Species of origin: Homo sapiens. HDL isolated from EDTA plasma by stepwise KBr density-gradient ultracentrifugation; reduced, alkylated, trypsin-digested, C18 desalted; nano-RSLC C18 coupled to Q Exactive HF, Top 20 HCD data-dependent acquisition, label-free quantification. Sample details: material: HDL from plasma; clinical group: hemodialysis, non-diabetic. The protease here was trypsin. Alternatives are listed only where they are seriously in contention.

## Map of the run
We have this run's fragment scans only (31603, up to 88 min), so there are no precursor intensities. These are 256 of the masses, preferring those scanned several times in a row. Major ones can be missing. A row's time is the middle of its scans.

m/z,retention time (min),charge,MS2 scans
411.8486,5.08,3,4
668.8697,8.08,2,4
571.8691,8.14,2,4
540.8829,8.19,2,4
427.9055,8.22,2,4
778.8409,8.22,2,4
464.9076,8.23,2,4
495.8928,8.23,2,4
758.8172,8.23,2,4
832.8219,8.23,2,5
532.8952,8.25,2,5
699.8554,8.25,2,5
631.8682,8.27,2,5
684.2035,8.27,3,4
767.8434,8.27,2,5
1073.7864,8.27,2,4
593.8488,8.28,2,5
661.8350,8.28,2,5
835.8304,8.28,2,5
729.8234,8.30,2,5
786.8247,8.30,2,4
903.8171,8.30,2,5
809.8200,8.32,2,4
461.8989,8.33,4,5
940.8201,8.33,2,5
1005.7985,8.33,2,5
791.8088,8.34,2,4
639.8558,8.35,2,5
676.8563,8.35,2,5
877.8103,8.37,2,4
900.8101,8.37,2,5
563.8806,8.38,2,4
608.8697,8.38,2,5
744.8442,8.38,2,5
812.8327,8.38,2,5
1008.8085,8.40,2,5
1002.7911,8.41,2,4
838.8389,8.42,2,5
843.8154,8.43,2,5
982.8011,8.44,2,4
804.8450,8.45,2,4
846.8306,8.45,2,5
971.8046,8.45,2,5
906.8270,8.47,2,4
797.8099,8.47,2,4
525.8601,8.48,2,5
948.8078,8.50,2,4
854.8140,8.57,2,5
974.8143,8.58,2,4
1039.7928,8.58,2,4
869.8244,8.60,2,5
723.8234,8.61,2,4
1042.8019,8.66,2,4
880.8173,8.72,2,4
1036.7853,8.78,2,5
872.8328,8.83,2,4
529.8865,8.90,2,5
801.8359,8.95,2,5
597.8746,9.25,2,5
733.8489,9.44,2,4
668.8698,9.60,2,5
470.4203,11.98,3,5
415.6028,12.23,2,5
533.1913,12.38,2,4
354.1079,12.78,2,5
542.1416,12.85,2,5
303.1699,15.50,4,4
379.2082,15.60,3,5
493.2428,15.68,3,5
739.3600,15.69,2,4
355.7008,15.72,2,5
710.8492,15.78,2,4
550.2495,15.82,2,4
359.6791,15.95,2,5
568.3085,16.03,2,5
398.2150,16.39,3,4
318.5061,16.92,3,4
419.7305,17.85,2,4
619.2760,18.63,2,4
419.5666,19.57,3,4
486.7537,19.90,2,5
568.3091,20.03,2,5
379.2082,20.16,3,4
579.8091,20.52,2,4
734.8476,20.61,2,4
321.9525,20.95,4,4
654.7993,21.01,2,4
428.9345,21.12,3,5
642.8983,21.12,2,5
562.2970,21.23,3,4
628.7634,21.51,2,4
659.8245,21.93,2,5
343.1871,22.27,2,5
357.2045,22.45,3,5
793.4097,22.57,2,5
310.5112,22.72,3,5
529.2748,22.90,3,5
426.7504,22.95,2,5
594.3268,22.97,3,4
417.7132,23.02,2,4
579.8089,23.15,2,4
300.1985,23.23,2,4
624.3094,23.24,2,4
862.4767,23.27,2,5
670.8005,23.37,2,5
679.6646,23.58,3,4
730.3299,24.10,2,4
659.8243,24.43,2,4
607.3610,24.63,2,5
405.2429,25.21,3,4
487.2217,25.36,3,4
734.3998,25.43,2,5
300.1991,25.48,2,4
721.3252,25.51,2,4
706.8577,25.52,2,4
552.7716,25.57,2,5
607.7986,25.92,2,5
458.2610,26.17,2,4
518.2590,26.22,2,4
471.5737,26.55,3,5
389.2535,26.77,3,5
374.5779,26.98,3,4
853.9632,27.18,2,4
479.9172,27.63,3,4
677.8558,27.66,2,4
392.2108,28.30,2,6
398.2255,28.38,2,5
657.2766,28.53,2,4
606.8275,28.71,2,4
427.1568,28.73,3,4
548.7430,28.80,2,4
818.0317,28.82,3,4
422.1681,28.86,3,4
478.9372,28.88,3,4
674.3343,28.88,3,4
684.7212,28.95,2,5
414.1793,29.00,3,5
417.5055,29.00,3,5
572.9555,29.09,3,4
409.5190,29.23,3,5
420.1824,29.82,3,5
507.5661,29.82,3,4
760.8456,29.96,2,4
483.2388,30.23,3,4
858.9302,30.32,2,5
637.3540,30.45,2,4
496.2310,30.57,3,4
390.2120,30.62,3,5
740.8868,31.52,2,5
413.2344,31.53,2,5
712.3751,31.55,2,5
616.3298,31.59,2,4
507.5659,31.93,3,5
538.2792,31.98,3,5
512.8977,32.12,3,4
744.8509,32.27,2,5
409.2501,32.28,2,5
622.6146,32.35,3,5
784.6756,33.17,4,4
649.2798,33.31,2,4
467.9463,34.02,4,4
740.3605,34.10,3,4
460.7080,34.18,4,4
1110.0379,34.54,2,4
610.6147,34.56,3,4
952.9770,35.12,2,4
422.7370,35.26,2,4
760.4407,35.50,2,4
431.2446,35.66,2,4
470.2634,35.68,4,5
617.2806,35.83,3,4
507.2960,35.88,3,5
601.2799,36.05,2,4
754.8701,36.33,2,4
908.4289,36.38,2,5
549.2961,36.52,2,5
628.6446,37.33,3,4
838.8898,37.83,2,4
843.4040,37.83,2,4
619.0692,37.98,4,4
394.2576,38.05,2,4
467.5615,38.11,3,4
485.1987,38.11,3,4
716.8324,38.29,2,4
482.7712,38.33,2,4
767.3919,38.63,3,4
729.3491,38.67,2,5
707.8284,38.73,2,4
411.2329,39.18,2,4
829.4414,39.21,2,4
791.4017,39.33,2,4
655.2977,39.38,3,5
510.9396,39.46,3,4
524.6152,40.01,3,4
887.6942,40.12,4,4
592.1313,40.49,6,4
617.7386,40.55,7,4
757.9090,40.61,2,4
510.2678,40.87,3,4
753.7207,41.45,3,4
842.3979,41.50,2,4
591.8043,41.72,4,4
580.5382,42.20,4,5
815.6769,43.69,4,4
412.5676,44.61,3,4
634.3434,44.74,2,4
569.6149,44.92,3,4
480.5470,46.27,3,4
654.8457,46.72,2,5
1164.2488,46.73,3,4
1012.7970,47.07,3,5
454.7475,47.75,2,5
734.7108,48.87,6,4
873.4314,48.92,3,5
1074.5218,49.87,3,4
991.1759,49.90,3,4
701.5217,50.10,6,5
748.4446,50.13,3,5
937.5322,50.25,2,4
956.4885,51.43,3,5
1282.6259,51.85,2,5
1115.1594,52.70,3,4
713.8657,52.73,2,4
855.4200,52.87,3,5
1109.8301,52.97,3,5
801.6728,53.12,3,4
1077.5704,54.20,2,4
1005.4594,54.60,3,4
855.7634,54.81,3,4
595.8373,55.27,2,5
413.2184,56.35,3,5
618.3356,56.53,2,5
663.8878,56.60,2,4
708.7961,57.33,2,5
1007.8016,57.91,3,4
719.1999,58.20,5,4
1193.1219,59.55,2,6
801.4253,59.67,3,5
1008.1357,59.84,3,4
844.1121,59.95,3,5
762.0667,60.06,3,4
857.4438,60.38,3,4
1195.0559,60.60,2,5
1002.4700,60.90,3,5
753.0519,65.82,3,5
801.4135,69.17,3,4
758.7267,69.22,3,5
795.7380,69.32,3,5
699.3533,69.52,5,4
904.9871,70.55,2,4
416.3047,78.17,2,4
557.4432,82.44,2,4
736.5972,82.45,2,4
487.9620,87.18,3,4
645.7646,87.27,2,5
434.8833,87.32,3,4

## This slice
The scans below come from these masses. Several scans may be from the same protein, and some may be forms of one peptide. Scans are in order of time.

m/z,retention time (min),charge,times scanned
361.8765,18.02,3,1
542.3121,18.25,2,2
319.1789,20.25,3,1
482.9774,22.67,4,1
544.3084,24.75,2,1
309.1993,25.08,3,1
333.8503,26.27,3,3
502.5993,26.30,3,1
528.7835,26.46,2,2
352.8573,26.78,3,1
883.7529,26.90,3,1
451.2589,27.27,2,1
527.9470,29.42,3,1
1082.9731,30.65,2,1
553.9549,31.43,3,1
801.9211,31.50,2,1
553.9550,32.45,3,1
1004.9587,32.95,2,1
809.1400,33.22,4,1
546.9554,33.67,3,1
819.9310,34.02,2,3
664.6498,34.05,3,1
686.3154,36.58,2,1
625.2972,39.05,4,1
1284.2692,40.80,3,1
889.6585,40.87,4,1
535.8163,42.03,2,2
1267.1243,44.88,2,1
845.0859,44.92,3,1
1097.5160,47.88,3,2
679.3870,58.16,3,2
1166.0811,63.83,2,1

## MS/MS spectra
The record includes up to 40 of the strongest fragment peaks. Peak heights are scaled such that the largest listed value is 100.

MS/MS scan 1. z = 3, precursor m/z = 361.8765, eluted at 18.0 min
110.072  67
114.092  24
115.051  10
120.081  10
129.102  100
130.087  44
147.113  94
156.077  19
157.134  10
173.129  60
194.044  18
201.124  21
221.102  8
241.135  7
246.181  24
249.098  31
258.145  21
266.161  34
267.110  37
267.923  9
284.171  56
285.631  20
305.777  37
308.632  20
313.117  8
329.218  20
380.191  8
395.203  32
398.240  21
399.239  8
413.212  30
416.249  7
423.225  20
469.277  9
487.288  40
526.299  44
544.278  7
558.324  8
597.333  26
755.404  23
Explained peaks: 147.113 y1, 284.171 y2, 413.212 y3, 526.299 y4, 597.333 y5, 755.404 y7, 329.218 b3, 416.249 b4, 487.288 b5, 558.324 b6, 129.102 y1-H2O, 130.087 y1-NH3, 266.161 y2-H2O, 395.203 y3-H2O, 398.240 b4-H2O, 469.277 b5-H2O, 173.129 internal SI-CO, 201.124 internal SI, 249.098 internal EH-H2O, 267.110 internal EH, 380.191 internal LEH, 110.072 imm(H)
ID: KSISAALEHK - confident, 99%

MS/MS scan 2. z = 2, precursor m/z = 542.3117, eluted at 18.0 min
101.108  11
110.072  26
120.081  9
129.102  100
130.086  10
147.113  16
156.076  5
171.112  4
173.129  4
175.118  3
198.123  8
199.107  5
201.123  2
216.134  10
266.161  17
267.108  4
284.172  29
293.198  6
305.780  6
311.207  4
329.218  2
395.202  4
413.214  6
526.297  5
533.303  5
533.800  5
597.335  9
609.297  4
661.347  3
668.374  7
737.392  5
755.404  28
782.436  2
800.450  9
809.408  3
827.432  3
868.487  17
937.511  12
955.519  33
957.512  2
The same neutral mass as scan 1, at another charge and at about the same time. Shared peaks include that scan's b3, y1, y2, y3, y4, y5 and y7.
Explained peaks: 147.113 y1, 284.172 y2, 413.214 y3, 526.297 y4, 597.335 y5, 668.374 y6, 755.404 y7, 868.487 y8, 955.519 y9, 216.134 b2, 329.218 b3, 800.450 b8, 937.511 b9, 129.102 y1-H2O, 130.086 y1-NH3, 266.161 y2-H2O, 395.202 y3-H2O, 737.392 y7-H2O, 198.123 b2-H2O, 199.107 b2-NH3, 311.207 b3-H2O, 782.436 b8-H2O, 101.108 a1, 533.303 p-H2O²⁺, 533.800 p-NH3²⁺, 173.129 internal SI-CO, 201.123 internal SI, 267.108 internal EH, 110.072 imm(H)
ID: KSISAALEHK - confident, 99%

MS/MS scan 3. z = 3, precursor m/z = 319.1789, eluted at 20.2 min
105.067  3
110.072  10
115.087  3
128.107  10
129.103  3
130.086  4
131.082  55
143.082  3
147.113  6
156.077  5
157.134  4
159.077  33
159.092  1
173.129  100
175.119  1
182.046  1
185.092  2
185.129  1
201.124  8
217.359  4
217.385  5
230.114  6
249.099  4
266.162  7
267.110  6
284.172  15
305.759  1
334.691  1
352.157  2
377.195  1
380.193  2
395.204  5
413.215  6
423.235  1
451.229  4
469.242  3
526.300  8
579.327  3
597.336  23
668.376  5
Compared with scan 1, the neutral mass is about 128.09 Da lighter. The peaks in common include that scan's y1, y2, y3, y4 and y5. Moved by the same mass: scan 1's b3 to 201.124 (b2 here).
Explained peaks: 147.113 y1, 284.172 y2, 413.215 y3, 526.300 y4, 597.336 y5, 668.376 y6, 334.691 y6²⁺, 201.124 b2, 129.103 y1-H2O, 130.086 y1-NH3, 266.162 y2-H2O, 395.204 y3-H2O, 579.327 y5-H2O, 173.129 a2, 115.087 internal AA-CO, 131.082 internal SA-CO, 143.082 internal AA, 157.134 internal AL-CO, 159.077 internal SA, 185.129 internal AL, 230.114 internal SAA, 249.099 internal EH-H2O, 267.110 internal EH, 380.193 internal LEH, 451.229 internal ALEH, 110.072 imm(H)
ID: SISAALEHK - confident, 99%

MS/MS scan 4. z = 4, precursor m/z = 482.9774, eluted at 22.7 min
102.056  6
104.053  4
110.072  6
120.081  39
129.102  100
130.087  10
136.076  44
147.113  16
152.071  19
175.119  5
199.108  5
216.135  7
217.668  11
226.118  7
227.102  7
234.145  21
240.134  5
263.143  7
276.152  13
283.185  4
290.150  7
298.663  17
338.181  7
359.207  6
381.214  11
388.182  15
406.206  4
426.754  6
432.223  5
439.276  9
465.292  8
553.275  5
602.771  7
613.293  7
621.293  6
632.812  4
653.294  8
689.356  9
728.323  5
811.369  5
Explained peaks: 147.113 y1, 234.145 y2, 381.214 y3, 728.323 y6, 602.771 y10²⁺, 653.294 y11²⁺, 406.206 b3, 553.275 b4, 129.102 y1-H2O, 130.087 y1-NH3, 216.135 y2-H2O, 811.369 y7-CH4SO, 621.293 y11-CH4SO²⁺, 104.053 imm(M), 120.081 imm(F), 136.076 imm(Y)
ID: YKNFATSNKM(ox)DMTFSK - fairly confident, 95%

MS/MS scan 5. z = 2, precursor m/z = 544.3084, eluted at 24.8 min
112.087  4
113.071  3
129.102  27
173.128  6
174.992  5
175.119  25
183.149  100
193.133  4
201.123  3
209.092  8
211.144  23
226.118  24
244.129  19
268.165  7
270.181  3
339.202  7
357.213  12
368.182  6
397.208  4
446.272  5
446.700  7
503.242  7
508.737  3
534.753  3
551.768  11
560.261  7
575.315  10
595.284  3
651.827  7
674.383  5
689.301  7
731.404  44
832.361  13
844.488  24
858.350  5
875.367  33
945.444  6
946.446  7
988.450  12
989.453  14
Explained peaks: 175.119 y1, 446.272 y4, 575.315 y5, 674.383 y6, 731.404 y7, 844.488 y8, 244.129 b2, 357.213 b3, 226.118 b2-H2O, 339.202 b3-H2O, 397.208 b4-NH3, 270.181 internal IGV, 112.087 imm(R-NH3)
ID: DKIGVELTGR - confident, 99%

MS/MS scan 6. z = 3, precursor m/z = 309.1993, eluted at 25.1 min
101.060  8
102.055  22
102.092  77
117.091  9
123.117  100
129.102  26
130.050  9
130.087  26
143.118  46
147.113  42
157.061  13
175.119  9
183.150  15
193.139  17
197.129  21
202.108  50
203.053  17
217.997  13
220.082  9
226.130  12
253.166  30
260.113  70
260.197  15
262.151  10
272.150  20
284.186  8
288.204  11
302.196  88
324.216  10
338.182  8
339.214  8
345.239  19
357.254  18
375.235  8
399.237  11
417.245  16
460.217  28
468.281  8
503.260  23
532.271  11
Explained peaks: 147.113 y1, 260.197 y2, 357.254 y3, 129.102 y1-H2O, 130.087 y1-NH3, 468.281 y4-H2O, 143.118 a1, 102.055 imm(E)
ID: (cam)-LRLEPLK - doubtful, 25%; or LRLE(cam)PLK - doubtful, 10%

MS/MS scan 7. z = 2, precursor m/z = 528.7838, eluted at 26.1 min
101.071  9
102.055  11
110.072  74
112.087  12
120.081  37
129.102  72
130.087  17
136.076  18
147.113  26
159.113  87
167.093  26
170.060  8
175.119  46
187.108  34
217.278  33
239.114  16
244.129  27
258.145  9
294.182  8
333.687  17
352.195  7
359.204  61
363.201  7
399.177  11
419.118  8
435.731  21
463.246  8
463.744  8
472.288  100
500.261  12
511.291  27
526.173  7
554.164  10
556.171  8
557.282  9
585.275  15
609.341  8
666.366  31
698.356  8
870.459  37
Explained peaks: 175.119 y1, 359.204 y3, 472.288 y4, 666.366 y5, 333.687 y5²⁺, 870.459 y7, 435.731 y7²⁺, 187.108 b2, 244.129 b3, 585.275 b5, 698.356 b6, 159.113 a2, 557.282 a5, 399.177 internal GFH(cam), 110.072 imm(H), 112.087 imm(R-NH3), 120.081 imm(F)
ID: SVGFH(cam)LPSR - fairly confident, 90%

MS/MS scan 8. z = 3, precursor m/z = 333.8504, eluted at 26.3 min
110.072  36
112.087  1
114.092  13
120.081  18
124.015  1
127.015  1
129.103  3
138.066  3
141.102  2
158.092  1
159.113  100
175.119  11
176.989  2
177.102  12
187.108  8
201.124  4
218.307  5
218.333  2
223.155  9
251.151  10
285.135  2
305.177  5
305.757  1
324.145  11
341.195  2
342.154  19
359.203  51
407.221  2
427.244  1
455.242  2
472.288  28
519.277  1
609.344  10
Compared with scan 7, the neutral mass is about 57.02 Da lighter. Shared peaks include that scan's b2, y1, y3 and y4. Moved by the same mass, divided by the ion's charge: scan 7's y5 to 609.344, y5²⁺ to 305.177, y7²⁺ to 407.221.
Explained peaks: 175.119 y1, 359.203 y3, 472.288 y4, 609.344 y5, 305.177 y5²⁺, 407.221 y7²⁺, 187.108 b2, 158.092 y1-NH3, 341.195 y3-H2O, 159.113 a2, 223.155 internal HL-CO, 251.151 internal HL, 285.135 internal FH, 342.154 internal GFH, 455.242 internal GFHL, 110.072 imm(H), 112.087 imm(R-NH3), 120.081 imm(F)
ID: SVGFHLPSR - confident, 99%

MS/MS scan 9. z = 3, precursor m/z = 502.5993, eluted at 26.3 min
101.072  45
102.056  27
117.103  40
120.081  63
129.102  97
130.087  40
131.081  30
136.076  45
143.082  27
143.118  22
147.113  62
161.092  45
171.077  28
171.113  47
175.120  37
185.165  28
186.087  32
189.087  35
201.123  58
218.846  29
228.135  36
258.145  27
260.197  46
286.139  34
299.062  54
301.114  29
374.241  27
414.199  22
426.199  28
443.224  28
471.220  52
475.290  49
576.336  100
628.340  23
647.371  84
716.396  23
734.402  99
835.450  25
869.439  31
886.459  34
Explained peaks: 147.113 y1, 260.197 y2, 374.241 y3, 475.290 y4, 576.336 y5, 647.371 y6, 734.402 y7, 835.450 y8, 171.113 b2, 414.199 b4, 471.220 b5, 129.102 y1-H2O, 130.087 y1-NH3, 716.396 y7-H2O, 143.118 a2, 443.224 a5, 161.092 internal ST-CO, 171.077 internal ST-H2O, 186.087 internal GQ, 189.087 internal ST, 201.123 internal IS, 228.135 internal NL, 258.145 internal GIS, 286.139 internal DGI, 301.114 internal GQD, 101.072 imm(Q)
ID: IGQDGISTSATTNLK - confident, 99%

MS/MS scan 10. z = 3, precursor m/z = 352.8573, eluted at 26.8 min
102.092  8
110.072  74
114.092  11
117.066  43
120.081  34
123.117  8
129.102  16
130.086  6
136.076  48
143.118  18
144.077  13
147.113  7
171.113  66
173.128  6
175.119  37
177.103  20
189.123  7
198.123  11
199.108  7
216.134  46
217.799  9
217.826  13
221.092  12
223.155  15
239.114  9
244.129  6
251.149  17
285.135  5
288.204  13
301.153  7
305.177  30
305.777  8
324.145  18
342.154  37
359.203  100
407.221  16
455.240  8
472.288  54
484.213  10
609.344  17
The same neutral mass as scan 7, in a different charge state. A modification may sit on another residue here, which would move the fragments between the two sites. The peaks in common include scan 7's y1, y3 and y4.
Explained peaks: 175.119 y1, 359.203 y3, 472.288 y4, 609.344 y5, 305.177 y5²⁺, 407.221 y7²⁺, 244.129 b2, 301.153 b3, 117.066 a1, 216.134 a2, 223.155 internal HL-CO, 251.149 internal HL, 285.135 internal FH, 342.154 internal GFH, 455.240 internal GFHL, 110.072 imm(H), 120.081 imm(F)
ID: (cam)-SVGFHLPSR - leaning, 70%

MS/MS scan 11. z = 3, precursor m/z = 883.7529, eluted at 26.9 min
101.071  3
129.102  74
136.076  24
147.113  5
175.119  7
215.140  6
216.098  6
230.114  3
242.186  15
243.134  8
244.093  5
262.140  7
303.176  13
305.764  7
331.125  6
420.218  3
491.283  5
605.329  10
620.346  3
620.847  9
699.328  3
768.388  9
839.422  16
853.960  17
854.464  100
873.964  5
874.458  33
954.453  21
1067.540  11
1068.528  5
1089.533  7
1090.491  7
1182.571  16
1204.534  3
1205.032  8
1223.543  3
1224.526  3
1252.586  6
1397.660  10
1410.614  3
Explained peaks: 147.113 y1, 262.140 y2, 491.283 y4, 605.329 y5, 768.388 y6, 839.422 y7, 420.218 y7²⁺, 954.453 y8, 1067.540 y9, 1182.571 y10, 1397.660 y12, 699.328 y12²⁺, 1204.534 y20²⁺, 242.186 b2, 1089.533 b9, 1252.586 b10, 129.102 y1-H2O, 331.125 internal SQD, 101.071 imm(Q), 136.076 imm(Y)
ID: LKTQFNNNEYSQDLDAYNTKDK - confident, 99%

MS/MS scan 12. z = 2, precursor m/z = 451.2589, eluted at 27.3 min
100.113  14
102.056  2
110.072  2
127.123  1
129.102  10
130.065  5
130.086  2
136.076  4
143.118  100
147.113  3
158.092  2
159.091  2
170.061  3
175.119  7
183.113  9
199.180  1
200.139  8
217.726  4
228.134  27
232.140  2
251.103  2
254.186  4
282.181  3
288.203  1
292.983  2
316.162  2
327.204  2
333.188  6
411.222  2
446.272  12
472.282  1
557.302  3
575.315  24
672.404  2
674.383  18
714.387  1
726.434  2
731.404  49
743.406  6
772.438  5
Against scan 5, this peptide measures about 186.10 Da lighter. Shared peaks include that scan's y1, y4, y5, y6 and y7.
Explained peaks: 175.119 y1, 232.140 y2, 333.188 y3, 446.272 y4, 575.315 y5, 674.383 y6, 731.404 y7, 228.134 b2, 327.204 b3, 158.092 y1-NH3, 316.162 y3-NH3, 557.302 y5-H2O, 143.118 a1, 200.139 a2, 102.056 imm(E)
ID: (cam)-IGVELTGR - fairly confident, 85%

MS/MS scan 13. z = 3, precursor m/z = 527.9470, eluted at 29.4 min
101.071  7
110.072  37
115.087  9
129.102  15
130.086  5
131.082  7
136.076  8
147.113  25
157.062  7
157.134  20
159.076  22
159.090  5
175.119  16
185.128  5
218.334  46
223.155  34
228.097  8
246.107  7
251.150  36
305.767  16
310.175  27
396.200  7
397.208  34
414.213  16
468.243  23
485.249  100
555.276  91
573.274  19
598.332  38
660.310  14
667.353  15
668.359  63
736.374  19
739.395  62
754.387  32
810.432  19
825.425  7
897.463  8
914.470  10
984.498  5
Explained peaks: 147.113 y1, 310.175 y2, 397.208 y3, 468.243 y4, 555.276 y5, 668.359 y6, 739.395 y7, 810.432 y8, 897.463 y9, 984.498 y10, 251.150 b2, 414.213 b3, 485.249 b4, 598.332 b5, 914.470 b9, 129.102 y1-H2O, 130.086 y1-NH3, 396.200 b3-H2O, 667.353 b6-H2O, 754.387 b7-H2O, 825.425 b8-H2O, 223.155 a2, 131.082 internal SA-CO, 157.134 internal AI-CO, 159.076 internal SA, 185.128 internal AI, 228.097 internal SSA-H2O, 246.107 internal SSA, 110.072 imm(H), 136.076 imm(Y)
ID: HIYAISSAALSASYK - confident, 99%

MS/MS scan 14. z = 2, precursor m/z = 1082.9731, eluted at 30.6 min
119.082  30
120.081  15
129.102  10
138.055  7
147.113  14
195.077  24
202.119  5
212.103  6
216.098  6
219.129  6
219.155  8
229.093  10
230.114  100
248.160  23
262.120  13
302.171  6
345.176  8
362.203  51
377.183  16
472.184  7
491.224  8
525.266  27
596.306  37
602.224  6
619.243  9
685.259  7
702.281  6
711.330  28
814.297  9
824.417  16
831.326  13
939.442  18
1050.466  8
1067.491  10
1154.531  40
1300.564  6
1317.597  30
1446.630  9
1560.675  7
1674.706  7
Explained peaks: 147.113 y1, 248.160 y2, 362.203 y3, 525.266 y4, 596.306 y5, 711.330 y6, 824.417 y7, 939.442 y8, 1067.491 y9, 1154.531 y10, 1317.597 y11, 1446.630 y12, 1560.675 y13, 230.114 b2, 377.183 b3, 491.224 b4, 129.102 y1-H2O, 345.176 y3-NH3, 1050.466 y9-NH3, 1300.564 y11-NH3, 212.103 b2-H2O, 702.281 b6-NH3, 831.326 b7-NH3, 202.119 a2, 216.098 internal SQ, 229.093 internal NN, 262.120 internal FN, 120.081 imm(F)
ID: TQFNNNEYSQDLDAYNTK - confident, 99%

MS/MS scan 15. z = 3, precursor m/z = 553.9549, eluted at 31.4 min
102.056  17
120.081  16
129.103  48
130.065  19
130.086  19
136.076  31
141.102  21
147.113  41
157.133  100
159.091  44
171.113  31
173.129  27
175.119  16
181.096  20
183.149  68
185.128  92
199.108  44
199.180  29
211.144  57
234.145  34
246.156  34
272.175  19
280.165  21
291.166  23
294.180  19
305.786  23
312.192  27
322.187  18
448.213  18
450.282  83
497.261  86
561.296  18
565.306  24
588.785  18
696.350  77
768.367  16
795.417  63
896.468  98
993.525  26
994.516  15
Explained peaks: 147.113 y1, 234.145 y2, 199.108 y3²⁺, 588.785 y10²⁺, 185.128 b2, 129.103 y1-H2O, 130.086 y1-NH3, 157.133 a2, 102.056 imm(E), 136.076 imm(Y), 159.091 imm(W)
ID: LALWGEH(cam)TGQLYSK - doubtful, 25%; or LALWGE(cam)HTGQLYSK - doubtful, 10%

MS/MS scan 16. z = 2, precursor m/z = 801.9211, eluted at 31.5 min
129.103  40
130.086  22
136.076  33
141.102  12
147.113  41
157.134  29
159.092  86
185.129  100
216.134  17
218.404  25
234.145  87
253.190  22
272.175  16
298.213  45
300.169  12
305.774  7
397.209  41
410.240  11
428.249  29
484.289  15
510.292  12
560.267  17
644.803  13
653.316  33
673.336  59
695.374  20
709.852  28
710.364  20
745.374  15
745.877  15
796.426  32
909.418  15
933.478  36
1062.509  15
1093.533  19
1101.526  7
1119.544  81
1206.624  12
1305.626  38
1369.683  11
Explained peaks: 147.113 y1, 234.145 y2, 397.209 y3, 510.292 y4, 695.374 y6, 796.426 y7, 933.478 y8, 1062.509 y9, 1119.544 y10, 560.267 y10²⁺, 1305.626 y11, 653.316 y11²⁺, 709.852 y12²⁺, 745.374 y13²⁺, 185.129 b2, 298.213 b3, 484.289 b4, 1093.533 b10, 1206.624 b11, 1369.683 b12, 129.103 y1-H2O, 130.086 y1-NH3, 216.134 y2-H2O, 1101.526 y10-H2O, 644.803 y11-NH3²⁺, 157.134 a2, 272.175 internal LW-CO, 300.169 internal LW, 136.076 imm(Y), 159.092 imm(W), 745.877 y13²⁺ isotope
ID: LALWGEHTGQLYSK - confident, 99%

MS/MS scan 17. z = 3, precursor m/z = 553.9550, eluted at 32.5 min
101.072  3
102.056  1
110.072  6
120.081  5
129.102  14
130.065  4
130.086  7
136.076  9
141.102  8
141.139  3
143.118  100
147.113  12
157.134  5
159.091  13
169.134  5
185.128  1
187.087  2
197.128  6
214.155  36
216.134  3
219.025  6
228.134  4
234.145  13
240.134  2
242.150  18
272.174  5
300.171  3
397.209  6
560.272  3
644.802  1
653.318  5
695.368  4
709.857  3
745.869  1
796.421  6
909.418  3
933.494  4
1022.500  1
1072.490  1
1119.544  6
Compared with scan 16, the neutral mass is about 57.02 Da heavier. The peaks in common include scan 16's y2, y3, y6, y7, y10, y10²⁺, y11²⁺ and y12²⁺. Moved by the same mass: scan 16's b2 to 242.150.
Explained peaks: 147.113 y1, 234.145 y2, 397.209 y3, 695.368 y6, 796.421 y7, 1119.544 y10, 560.272 y10²⁺, 653.318 y11²⁺, 709.857 y12²⁺, 242.150 b2, 1022.500 b9, 129.102 y1-H2O, 130.086 y1-NH3, 216.134 y2-H2O, 644.802 y11-NH3²⁺, 143.118 a1, 214.155 a2, 157.134 internal AL-CO, 185.128 internal AL, 272.174 internal LW-CO, 300.171 internal LW, 101.072 imm(Q), 102.056 imm(E), 110.072 imm(H), 136.076 imm(Y), 159.091 imm(W)
ID: (cam)-LALWGEHTGQLYSK - leaning, 70%

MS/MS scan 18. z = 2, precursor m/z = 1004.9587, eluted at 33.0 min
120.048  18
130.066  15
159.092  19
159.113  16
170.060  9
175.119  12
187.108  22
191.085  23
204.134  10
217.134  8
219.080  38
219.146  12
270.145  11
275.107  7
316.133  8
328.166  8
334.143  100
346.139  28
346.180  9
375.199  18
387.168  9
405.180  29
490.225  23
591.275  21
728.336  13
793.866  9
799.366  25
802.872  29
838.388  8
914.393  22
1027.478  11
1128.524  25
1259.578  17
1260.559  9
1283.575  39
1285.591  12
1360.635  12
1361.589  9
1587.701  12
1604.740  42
Explained peaks: 204.134 y2, 375.199 y4, 490.225 y5, 591.275 y6, 728.336 y7, 799.366 y8, 914.393 y9, 1027.478 y10, 1128.524 y11, 1259.578 y12, 1360.635 y13, 1604.740 y15, 802.872 y15²⁺, 838.388 y16²⁺, 187.108 b2, 334.143 b3, 405.180 b4, 1587.701 y15-NH3, 793.866 y15-H2O²⁺, 270.145 b3-CH4SO, 316.133 b3-H2O, 387.168 b4-H2O, 159.113 a2, 191.085 internal M(ox)A-CO, 219.080 internal M(ox)A, 346.180 internal MTI
ID: SVM(ox)APFTMTIDAHTN(deam)GNGK - confident, 98%

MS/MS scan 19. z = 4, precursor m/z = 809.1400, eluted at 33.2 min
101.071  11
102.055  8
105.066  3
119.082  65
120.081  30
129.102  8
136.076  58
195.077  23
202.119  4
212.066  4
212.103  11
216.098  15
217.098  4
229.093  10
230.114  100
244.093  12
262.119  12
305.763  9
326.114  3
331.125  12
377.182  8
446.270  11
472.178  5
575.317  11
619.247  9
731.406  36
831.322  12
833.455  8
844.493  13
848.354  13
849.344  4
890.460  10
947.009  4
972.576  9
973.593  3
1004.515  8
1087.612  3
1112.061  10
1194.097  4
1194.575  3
Against scan 5, the neutral mass is about 2145.93 Da heavier. Recurring here: scan 5's y4, y5, y7 and y8.
Explained peaks: 446.270 y4, 575.317 y5, 731.406 y7, 844.493 y8, 972.576 y9, 1087.612 y10, 890.460 y16²⁺, 947.009 y17²⁺, 1004.515 y18²⁺, 1112.061 y20²⁺, 230.114 b2, 377.182 b3, 848.354 b7, 212.103 b2-H2O, 831.322 b7-NH3, 202.119 a2, 216.098 internal SQ, 229.093 internal NN, 244.093 internal NE, 262.119 internal FN, 331.125 internal SQD, 472.178 internal NNNE, 101.071 imm(Q), 102.055 imm(E), 120.081 imm(F), 136.076 imm(Y)
ID: TQFNNNEYSQDLDAYNTKDKIGVELTGR - fairly confident, 90%

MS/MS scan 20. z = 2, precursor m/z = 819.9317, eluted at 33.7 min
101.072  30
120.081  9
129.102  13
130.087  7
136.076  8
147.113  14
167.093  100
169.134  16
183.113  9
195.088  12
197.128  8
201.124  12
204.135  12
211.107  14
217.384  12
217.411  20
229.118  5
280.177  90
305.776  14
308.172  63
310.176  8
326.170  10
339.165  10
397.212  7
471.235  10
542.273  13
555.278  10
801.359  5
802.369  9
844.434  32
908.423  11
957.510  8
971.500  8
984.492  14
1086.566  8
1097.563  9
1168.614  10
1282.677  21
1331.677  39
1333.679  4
Explained peaks: 147.113 y1, 310.176 y2, 397.212 y3, 555.278 y5, 984.492 y10, 1097.563 y11, 1168.614 y12, 1331.677 y13, 308.172 b2, 471.235 b3, 542.273 b4, 971.500 b9, 129.102 y1-H2O, 130.087 y1-NH3, 167.093 a1, 280.177 a2, 183.113 internal IS-H2O, 201.124 internal IS, 136.076 imm(Y)
ID: H(cam)IYAISSAALSASYK - tentative, 45%; or (cam)-HIYAISSAALSASYK - tentative, 45%

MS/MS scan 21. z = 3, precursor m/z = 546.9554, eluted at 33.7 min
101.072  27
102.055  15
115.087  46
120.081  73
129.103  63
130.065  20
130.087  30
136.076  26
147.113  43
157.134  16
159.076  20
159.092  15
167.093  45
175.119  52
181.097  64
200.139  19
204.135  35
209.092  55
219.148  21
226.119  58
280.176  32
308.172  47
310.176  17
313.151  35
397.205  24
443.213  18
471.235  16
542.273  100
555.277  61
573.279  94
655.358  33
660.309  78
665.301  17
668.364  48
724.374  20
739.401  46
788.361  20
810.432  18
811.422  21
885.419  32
Explained peaks: 147.113 y1, 310.176 y2, 397.205 y3, 555.277 y5, 668.364 y6, 739.401 y7, 810.432 y8, 308.172 b2, 471.235 b3, 542.273 b4, 655.358 b5, 129.103 y1-H2O, 130.087 y1-NH3, 724.374 b6-H2O, 167.093 a1, 280.176 a2, 159.076 internal SA, 136.076 imm(Y)
ID: (cam)-HIYAISSAALSASYK - doubtful, 35%; or H(cam)IYAISSAALSASYK - doubtful, 35%

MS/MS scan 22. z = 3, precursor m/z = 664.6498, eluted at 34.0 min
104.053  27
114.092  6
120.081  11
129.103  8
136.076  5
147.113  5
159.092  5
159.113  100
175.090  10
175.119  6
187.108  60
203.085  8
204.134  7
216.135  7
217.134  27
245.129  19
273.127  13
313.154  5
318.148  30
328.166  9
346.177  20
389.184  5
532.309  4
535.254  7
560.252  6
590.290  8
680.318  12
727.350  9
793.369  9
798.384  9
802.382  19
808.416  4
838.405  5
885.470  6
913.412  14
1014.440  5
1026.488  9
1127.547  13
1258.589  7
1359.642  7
Explained peaks: 147.113 y1, 204.134 y2, 245.129 y5²⁺, 590.290 y6, 727.350 y7, 798.384 y8, 913.412 y9, 1026.488 y10, 1127.547 y11, 1258.589 y12, 1359.642 y13, 680.318 y13²⁺, 802.382 y15²⁺, 187.108 b2, 318.148 b3, 389.184 b4, 129.103 y1-H2O, 793.369 y15-H2O²⁺, 159.113 a2, 175.090 internal MA-CO, 203.085 internal MA, 328.166 internal PFT-H2O, 346.177 internal PFT, 104.053 imm(M), 120.081 imm(F)
ID: SVMAPFTMTIDAHTNGNGK - confident, 99%

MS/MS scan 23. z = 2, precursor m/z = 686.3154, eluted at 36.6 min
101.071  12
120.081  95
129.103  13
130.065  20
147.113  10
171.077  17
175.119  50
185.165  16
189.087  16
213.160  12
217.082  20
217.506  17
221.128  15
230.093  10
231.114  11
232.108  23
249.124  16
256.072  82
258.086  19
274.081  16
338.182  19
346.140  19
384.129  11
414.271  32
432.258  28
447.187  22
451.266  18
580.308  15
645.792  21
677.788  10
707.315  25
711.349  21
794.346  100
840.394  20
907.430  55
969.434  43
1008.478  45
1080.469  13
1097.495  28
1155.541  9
Explained peaks: 175.119 y1, 432.258 y4, 707.315 y6, 794.346 y7, 907.430 y8, 1008.478 y9, 1155.541 y10, 217.082 b2, 346.140 b3-H2O, 447.187 b4-H2O, 189.087 a2, 221.128 internal TF-CO, 231.114 internal TF-H2O, 249.124 internal TF, 120.081 imm(F)
ID: N(deam)TFTLSC(cam)DGSLR - confident, 98%

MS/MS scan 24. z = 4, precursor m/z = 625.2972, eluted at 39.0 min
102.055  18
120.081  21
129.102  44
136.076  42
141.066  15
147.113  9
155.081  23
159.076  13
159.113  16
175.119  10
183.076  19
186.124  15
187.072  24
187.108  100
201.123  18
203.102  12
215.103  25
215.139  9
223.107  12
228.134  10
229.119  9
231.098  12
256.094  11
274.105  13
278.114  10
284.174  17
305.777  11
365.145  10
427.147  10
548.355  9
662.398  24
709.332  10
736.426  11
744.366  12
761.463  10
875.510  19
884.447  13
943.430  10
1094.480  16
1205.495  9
Explained peaks: 147.113 y1, 284.174 y2, 1094.480 y10, 709.332 y19³⁺, 187.072 b2, 274.105 b3, 129.102 y1-H2O, 256.094 b3-H2O, 159.076 a2, 365.145 internal SYN, 102.055 imm(E), 136.076 imm(Y)
ID: ADSVVDLLSYNVQGSGETTYDHK - fairly confident, 90%
Further peaks fit a co-eluting peptide: TELRPGETLNVNFLLR (3+), giving 175.119 y1, 231.098 b2, 548.355 y4, 662.398 y5, 875.510 y7, 884.447 b8

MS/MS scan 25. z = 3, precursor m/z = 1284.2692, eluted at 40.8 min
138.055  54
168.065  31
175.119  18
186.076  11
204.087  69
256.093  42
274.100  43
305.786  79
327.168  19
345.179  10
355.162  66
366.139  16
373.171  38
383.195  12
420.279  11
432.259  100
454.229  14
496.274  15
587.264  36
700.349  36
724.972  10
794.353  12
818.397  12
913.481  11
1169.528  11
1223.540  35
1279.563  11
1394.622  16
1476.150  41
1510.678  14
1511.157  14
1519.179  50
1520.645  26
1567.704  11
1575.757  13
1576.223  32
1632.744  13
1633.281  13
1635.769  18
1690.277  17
Relative to scan 23, the neutral mass is about 2479.17 Da heavier. Recurring here: scan 23's y1, y4 and y7.
Explained peaks: 175.119 y1, 432.259 y4, 794.353 y7, 1635.769 y14, 818.397 y14²⁺, 1223.540 y22²⁺, 1394.622 y25²⁺, 1476.150 y26²⁺, 1576.223 y28²⁺, 1632.744 y29²⁺, 1690.277 y30²⁺, 274.100 b3, 373.171 b4, 587.264 b6, 700.349 b7, 1510.678 y27-H2O²⁺, 1511.157 y27-NH3²⁺, 1567.704 y28-NH3²⁺, 256.093 b3-H2O, 355.162 b4-H2O, 454.229 b5-H2O
ID: ADSVVDLLSYN(deam)VQGSGETTYDHKNTFTLSC(cam)DGSLR - tentative, 60%; or ADSVVDLLSYNVQ(deam)GSGETTYDHKNTFTLSC(cam)DGSLR - doubtful, 20%; or ADSVVDLLSYNVQGSGETTYDHKNTFTLSC(cam)DGSLR isolated at M+1 - doubtful, 5%

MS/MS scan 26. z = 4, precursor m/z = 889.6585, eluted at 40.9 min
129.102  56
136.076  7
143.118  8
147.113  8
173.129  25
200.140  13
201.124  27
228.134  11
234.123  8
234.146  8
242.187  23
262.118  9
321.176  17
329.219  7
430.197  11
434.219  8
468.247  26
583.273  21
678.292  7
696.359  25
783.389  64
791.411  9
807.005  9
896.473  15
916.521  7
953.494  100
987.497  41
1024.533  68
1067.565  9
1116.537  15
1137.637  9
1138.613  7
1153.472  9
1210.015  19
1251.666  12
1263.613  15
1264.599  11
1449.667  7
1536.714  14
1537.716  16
Explained peaks: 147.113 y1, 234.146 y2, 321.176 y3, 468.247 y4, 583.273 y5, 696.359 y6, 783.389 y7, 896.473 y8, 953.494 y9, 1024.533 y10, 1251.666 y12, 201.124 b2, 430.197 b4, 1210.015 b21²⁺, 807.005 b21³⁺, 129.102 y1-H2O, 173.129 a2, 200.140 internal LN-CO, 228.134 internal LN, 136.076 imm(Y)
ID: LSNDMM(ox)GSYAEM(ox)KFDHTNSLNIAGLSLDFSSK - doubtful, 35%; or LSNDM(ox)MGSYAEM(ox)KFDHTNSLNIAGLSLDFSSK - doubtful, 30%; or LSNDM(ox)M(ox)GSYAEMKFDHTNSLNIAGLSLDFSSK - doubtful, 25%
Further peaks fit a co-eluting peptide: LKSWFEPLVEDMQR (2+), giving 242.187 b2, 329.219 b3, 434.219 y3, 678.292 y5, 791.411 b6, 987.497 y8, 1116.537 y9, 1263.613 y10, 1536.714 y12

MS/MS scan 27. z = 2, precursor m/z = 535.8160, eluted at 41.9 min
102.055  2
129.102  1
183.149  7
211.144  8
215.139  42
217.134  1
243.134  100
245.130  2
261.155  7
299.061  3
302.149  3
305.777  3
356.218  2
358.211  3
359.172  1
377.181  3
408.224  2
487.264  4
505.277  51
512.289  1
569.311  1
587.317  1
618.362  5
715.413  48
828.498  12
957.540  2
Explained peaks: 261.155 y3, 408.224 y4, 505.277 y5, 618.362 y6, 715.413 y7, 358.211 y7²⁺, 828.498 y8, 957.540 y9, 243.134 b2, 356.218 b3, 129.102 y1-H2O, 215.139 a2, 183.149 internal IP-CO, 211.144 internal IP, 217.134 internal PF-CO, 245.130 internal PF, 302.149 internal PFG, 359.172 internal PFGG, 512.289 internal PLPFG, 569.311 internal PLPFGG, 102.055 imm(E)
ID: IEIPLPFGGK - confident, 99%

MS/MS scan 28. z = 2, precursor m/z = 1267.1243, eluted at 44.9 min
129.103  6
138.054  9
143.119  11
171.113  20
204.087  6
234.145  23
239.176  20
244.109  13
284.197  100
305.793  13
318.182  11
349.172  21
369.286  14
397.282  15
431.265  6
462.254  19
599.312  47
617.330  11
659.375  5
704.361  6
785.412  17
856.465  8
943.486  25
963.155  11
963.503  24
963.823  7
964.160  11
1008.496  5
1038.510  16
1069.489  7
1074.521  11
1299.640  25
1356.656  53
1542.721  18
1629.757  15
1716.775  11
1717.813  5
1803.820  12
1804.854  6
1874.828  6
Explained peaks: 234.145 y2, 349.172 y3, 462.254 y4, 599.312 y5, 785.412 y7, 856.465 y8, 943.486 y9, 1074.521 y10, 1299.640 y12, 1356.656 y13, 1542.721 y14, 1629.757 y15, 1716.775 y16, 1803.820 y17, 171.113 b2, 284.197 b3, 397.282 b4, 659.375 b6, 129.103 y1-H2O, 143.119 a2, 369.286 a4, 244.109 internal WG
ID: GLLIFDASSSWGPQMSASVHLDSK - confident, 99%

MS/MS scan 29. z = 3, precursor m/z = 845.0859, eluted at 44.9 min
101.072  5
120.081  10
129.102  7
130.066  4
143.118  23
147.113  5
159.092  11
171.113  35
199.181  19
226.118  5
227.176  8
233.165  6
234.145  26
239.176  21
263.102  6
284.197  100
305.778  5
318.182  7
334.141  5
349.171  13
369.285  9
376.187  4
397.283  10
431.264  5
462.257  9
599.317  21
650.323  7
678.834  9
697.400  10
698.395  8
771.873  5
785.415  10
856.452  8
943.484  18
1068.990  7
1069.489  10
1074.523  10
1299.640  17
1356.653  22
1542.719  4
The same neutral mass as scan 28, at another charge and at about the same time. The peaks in common include scan 28's y5, y7, y8, y9, y10, y12, y13 and y14.
Explained peaks: 147.113 y1, 234.145 y2, 349.171 y3, 462.257 y4, 599.317 y5, 785.415 y7, 856.452 y8, 943.484 y9, 1074.523 y10, 1299.640 y12, 650.323 y12²⁺, 1356.653 y13, 678.834 y13²⁺, 1542.719 y14, 771.873 y14²⁺, 1068.990 y20²⁺, 171.113 b2, 284.197 b3, 397.283 b4, 129.102 y1-H2O, 143.118 a2, 369.285 a4, 199.181 internal LL-CO, 226.118 internal PQ, 227.176 internal LL, 263.102 internal FD, 334.141 internal FDA, 376.187 internal IFD, 101.072 imm(Q), 120.081 imm(F), 159.092 imm(W), 1069.489 y20²⁺ isotope
ID: GLLIFDASSSWGPQMSASVHLDSK - confident, 99%

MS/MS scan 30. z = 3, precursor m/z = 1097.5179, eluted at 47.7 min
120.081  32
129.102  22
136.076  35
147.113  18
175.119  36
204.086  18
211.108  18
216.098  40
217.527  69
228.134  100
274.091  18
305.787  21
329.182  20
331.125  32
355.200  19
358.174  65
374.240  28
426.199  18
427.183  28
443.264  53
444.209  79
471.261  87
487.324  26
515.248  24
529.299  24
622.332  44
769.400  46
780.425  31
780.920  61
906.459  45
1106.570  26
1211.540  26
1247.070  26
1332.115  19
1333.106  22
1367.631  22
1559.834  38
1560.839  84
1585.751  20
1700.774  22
Explained peaks: 175.119 y1, 622.332 y5, 769.400 y6, 906.459 y7, 1106.570 y9, 1585.751 y13, 1700.774 y14, 1211.540 y21²⁺, 1247.070 y22²⁺, 1332.115 y24²⁺, 1367.631 y25²⁺, 228.134 b2, 329.182 b3, 444.209 b4, 211.108 b2-NH3, 426.199 b4-H2O, 427.183 b4-NH3, 780.425 b8-H2O, 216.098 internal NT, 331.125 internal NTD, 120.081 imm(F), 136.076 imm(Y)
ID: LNTDIAGLASAIDM(ox)STN(deam)YNSDSLHFSNVFR - leaning, 80%; or LNTDIAGLASAIDM(ox)STNYN(deam)SDSLHFSNVFR - doubtful, 10%

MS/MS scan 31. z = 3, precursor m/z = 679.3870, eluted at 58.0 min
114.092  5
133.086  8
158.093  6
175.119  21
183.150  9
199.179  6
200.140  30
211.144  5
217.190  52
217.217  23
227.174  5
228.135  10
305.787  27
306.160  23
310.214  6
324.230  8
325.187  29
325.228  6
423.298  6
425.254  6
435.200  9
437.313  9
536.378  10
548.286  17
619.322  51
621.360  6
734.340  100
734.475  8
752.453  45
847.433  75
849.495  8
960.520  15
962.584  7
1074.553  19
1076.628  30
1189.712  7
Explained peaks: 175.119 y1, 306.160 y2, 435.200 y3, 548.286 y4, 619.322 y5, 734.340 y6, 847.433 y7, 960.520 y8, 1074.553 y9, 310.214 b3, 423.298 b4, 536.378 b5, 752.453 b7, 849.495 b8, 962.584 b9, 1076.628 b10, 1189.712 b11, 158.093 y1-NH3, 183.150 internal PL-CO, 199.179 internal LL-CO, 200.140 internal IN-CO, 211.144 internal PL, 227.174 internal LL, 228.135 internal IN, 324.230 internal PLL, 325.187 internal PIN, 437.313 internal PLLL
ID: VPLLLSEPINIIDALEMR - confident, 99%

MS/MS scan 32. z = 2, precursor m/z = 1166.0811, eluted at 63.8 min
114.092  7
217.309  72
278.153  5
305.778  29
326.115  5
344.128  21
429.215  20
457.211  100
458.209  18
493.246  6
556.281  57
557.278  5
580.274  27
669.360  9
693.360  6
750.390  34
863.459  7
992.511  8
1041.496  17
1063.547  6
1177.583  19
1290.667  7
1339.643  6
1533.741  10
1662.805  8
Explained peaks: 278.153 y2, 493.246 y5, 580.274 y6, 693.360 y7, 750.390 y8, 863.459 y9, 992.511 y10, 1063.547 y11, 1177.583 y12, 1290.667 y13, 1533.741 y15, 1662.805 y16, 344.128 b3, 457.211 b4, 556.281 b5, 669.360 b6, 1041.496 b9, 1339.643 b12, 326.115 b3-H2O, 429.215 a4
ID: C(pyrocam)SLLVLENELNAELGLSGASMK - leaning, 70%

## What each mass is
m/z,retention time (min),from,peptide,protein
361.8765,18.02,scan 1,KSISAALEHK,APOB
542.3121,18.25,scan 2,KSISAALEHK,APOB
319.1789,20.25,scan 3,SISAALEHK,APOB
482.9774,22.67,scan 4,YKNFATSNKM(ox)DMTFSK,APOB
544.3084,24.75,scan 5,DKIGVELTGR,APOB
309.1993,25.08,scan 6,(cam)-LRLEPLK (only a guess),"APOB, if the peptide is right"
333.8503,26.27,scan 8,SVGFHLPSR,APOB
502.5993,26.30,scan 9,IGQDGISTSATTNLK,APOB
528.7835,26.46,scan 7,SVGFH(cam)LPSR,APOB
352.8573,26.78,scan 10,(cam)-SVGFHLPSR (uncertain),"APOB, if the peptide is right"
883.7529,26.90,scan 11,LKTQFNNNEYSQDLDAYNTKDK,APOB
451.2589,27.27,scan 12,(cam)-IGVELTGR,APOB
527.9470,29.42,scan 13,HIYAISSAALSASYK,APOB
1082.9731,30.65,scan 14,TQFNNNEYSQDLDAYNTK,APOB
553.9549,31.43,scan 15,LALWGEH(cam)TGQLYSK (only a guess),"APOB, if the peptide is right"
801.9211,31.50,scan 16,LALWGEHTGQLYSK,APOB
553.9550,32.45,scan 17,(cam)-LALWGEHTGQLYSK (uncertain),"APOB, if the peptide is right"
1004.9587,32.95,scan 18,SVM(ox)APFTMTIDAHTN(deam)GNGK,APOB
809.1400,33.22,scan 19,TQFNNNEYSQDLDAYNTKDKIGVELTGR,APOB
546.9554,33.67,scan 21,(cam)-HIYAISSAALSASYK (only a guess),"APOB, if the peptide is right"
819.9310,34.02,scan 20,H(cam)IYAISSAALSASYK (site uncertain),APOB
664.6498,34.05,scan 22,SVMAPFTMTIDAHTNGNGK,APOB
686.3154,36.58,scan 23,N(deam)TFTLSC(cam)DGSLR,APOB
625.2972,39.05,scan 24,ADSVVDLLSYNVQGSGETTYDHK,APOB
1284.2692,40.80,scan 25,ADSVVDLLSYN(deam)VQGSGETTYDHKNTFTLSC(cam)DGSLR (modification uncertain),APOB
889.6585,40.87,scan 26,LSNDMM(ox)GSYAEM(ox)KFDHTNSLNIAGLSLDFSSK (site uncertain),APOB
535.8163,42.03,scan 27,IEIPLPFGGK,APOB
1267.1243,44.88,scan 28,GLLIFDASSSWGPQMSASVHLDSK,APOB
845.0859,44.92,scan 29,GLLIFDASSSWGPQMSASVHLDSK,APOB
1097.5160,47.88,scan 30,LNTDIAGLASAIDM(ox)STN(deam)YNSDSLHFSNVFR (site uncertain),APOB
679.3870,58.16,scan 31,VPLLLSEPINIIDALEMR,APOB
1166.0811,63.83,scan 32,C(pyrocam)SLLVLENELNAELGLSGASMK (uncertain),"APOB, if the peptide is right"

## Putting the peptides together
- Scans 1, 2, 3, 4, 5, 7, 8, 9, 11, 12, 13, 14, 16, 18, 19, 20, 22, 23, 24, 25, 26, 27, 28, 29, 30 and 31: 21 peptides of Apolipoprotein B-100 (APOB, P04114). These scans cover residues 1296-1305, 1325-1333, 1393-1427, 1451-1474, 1578-1593, 1647-1661, 1738-1769, 1838-1852, 1868-1930, 1958-1967, 1983-2012 and 2026-2043 of its 4563 residues. Scans 6, 10, 15, 17, 21 and 32 may belong here too.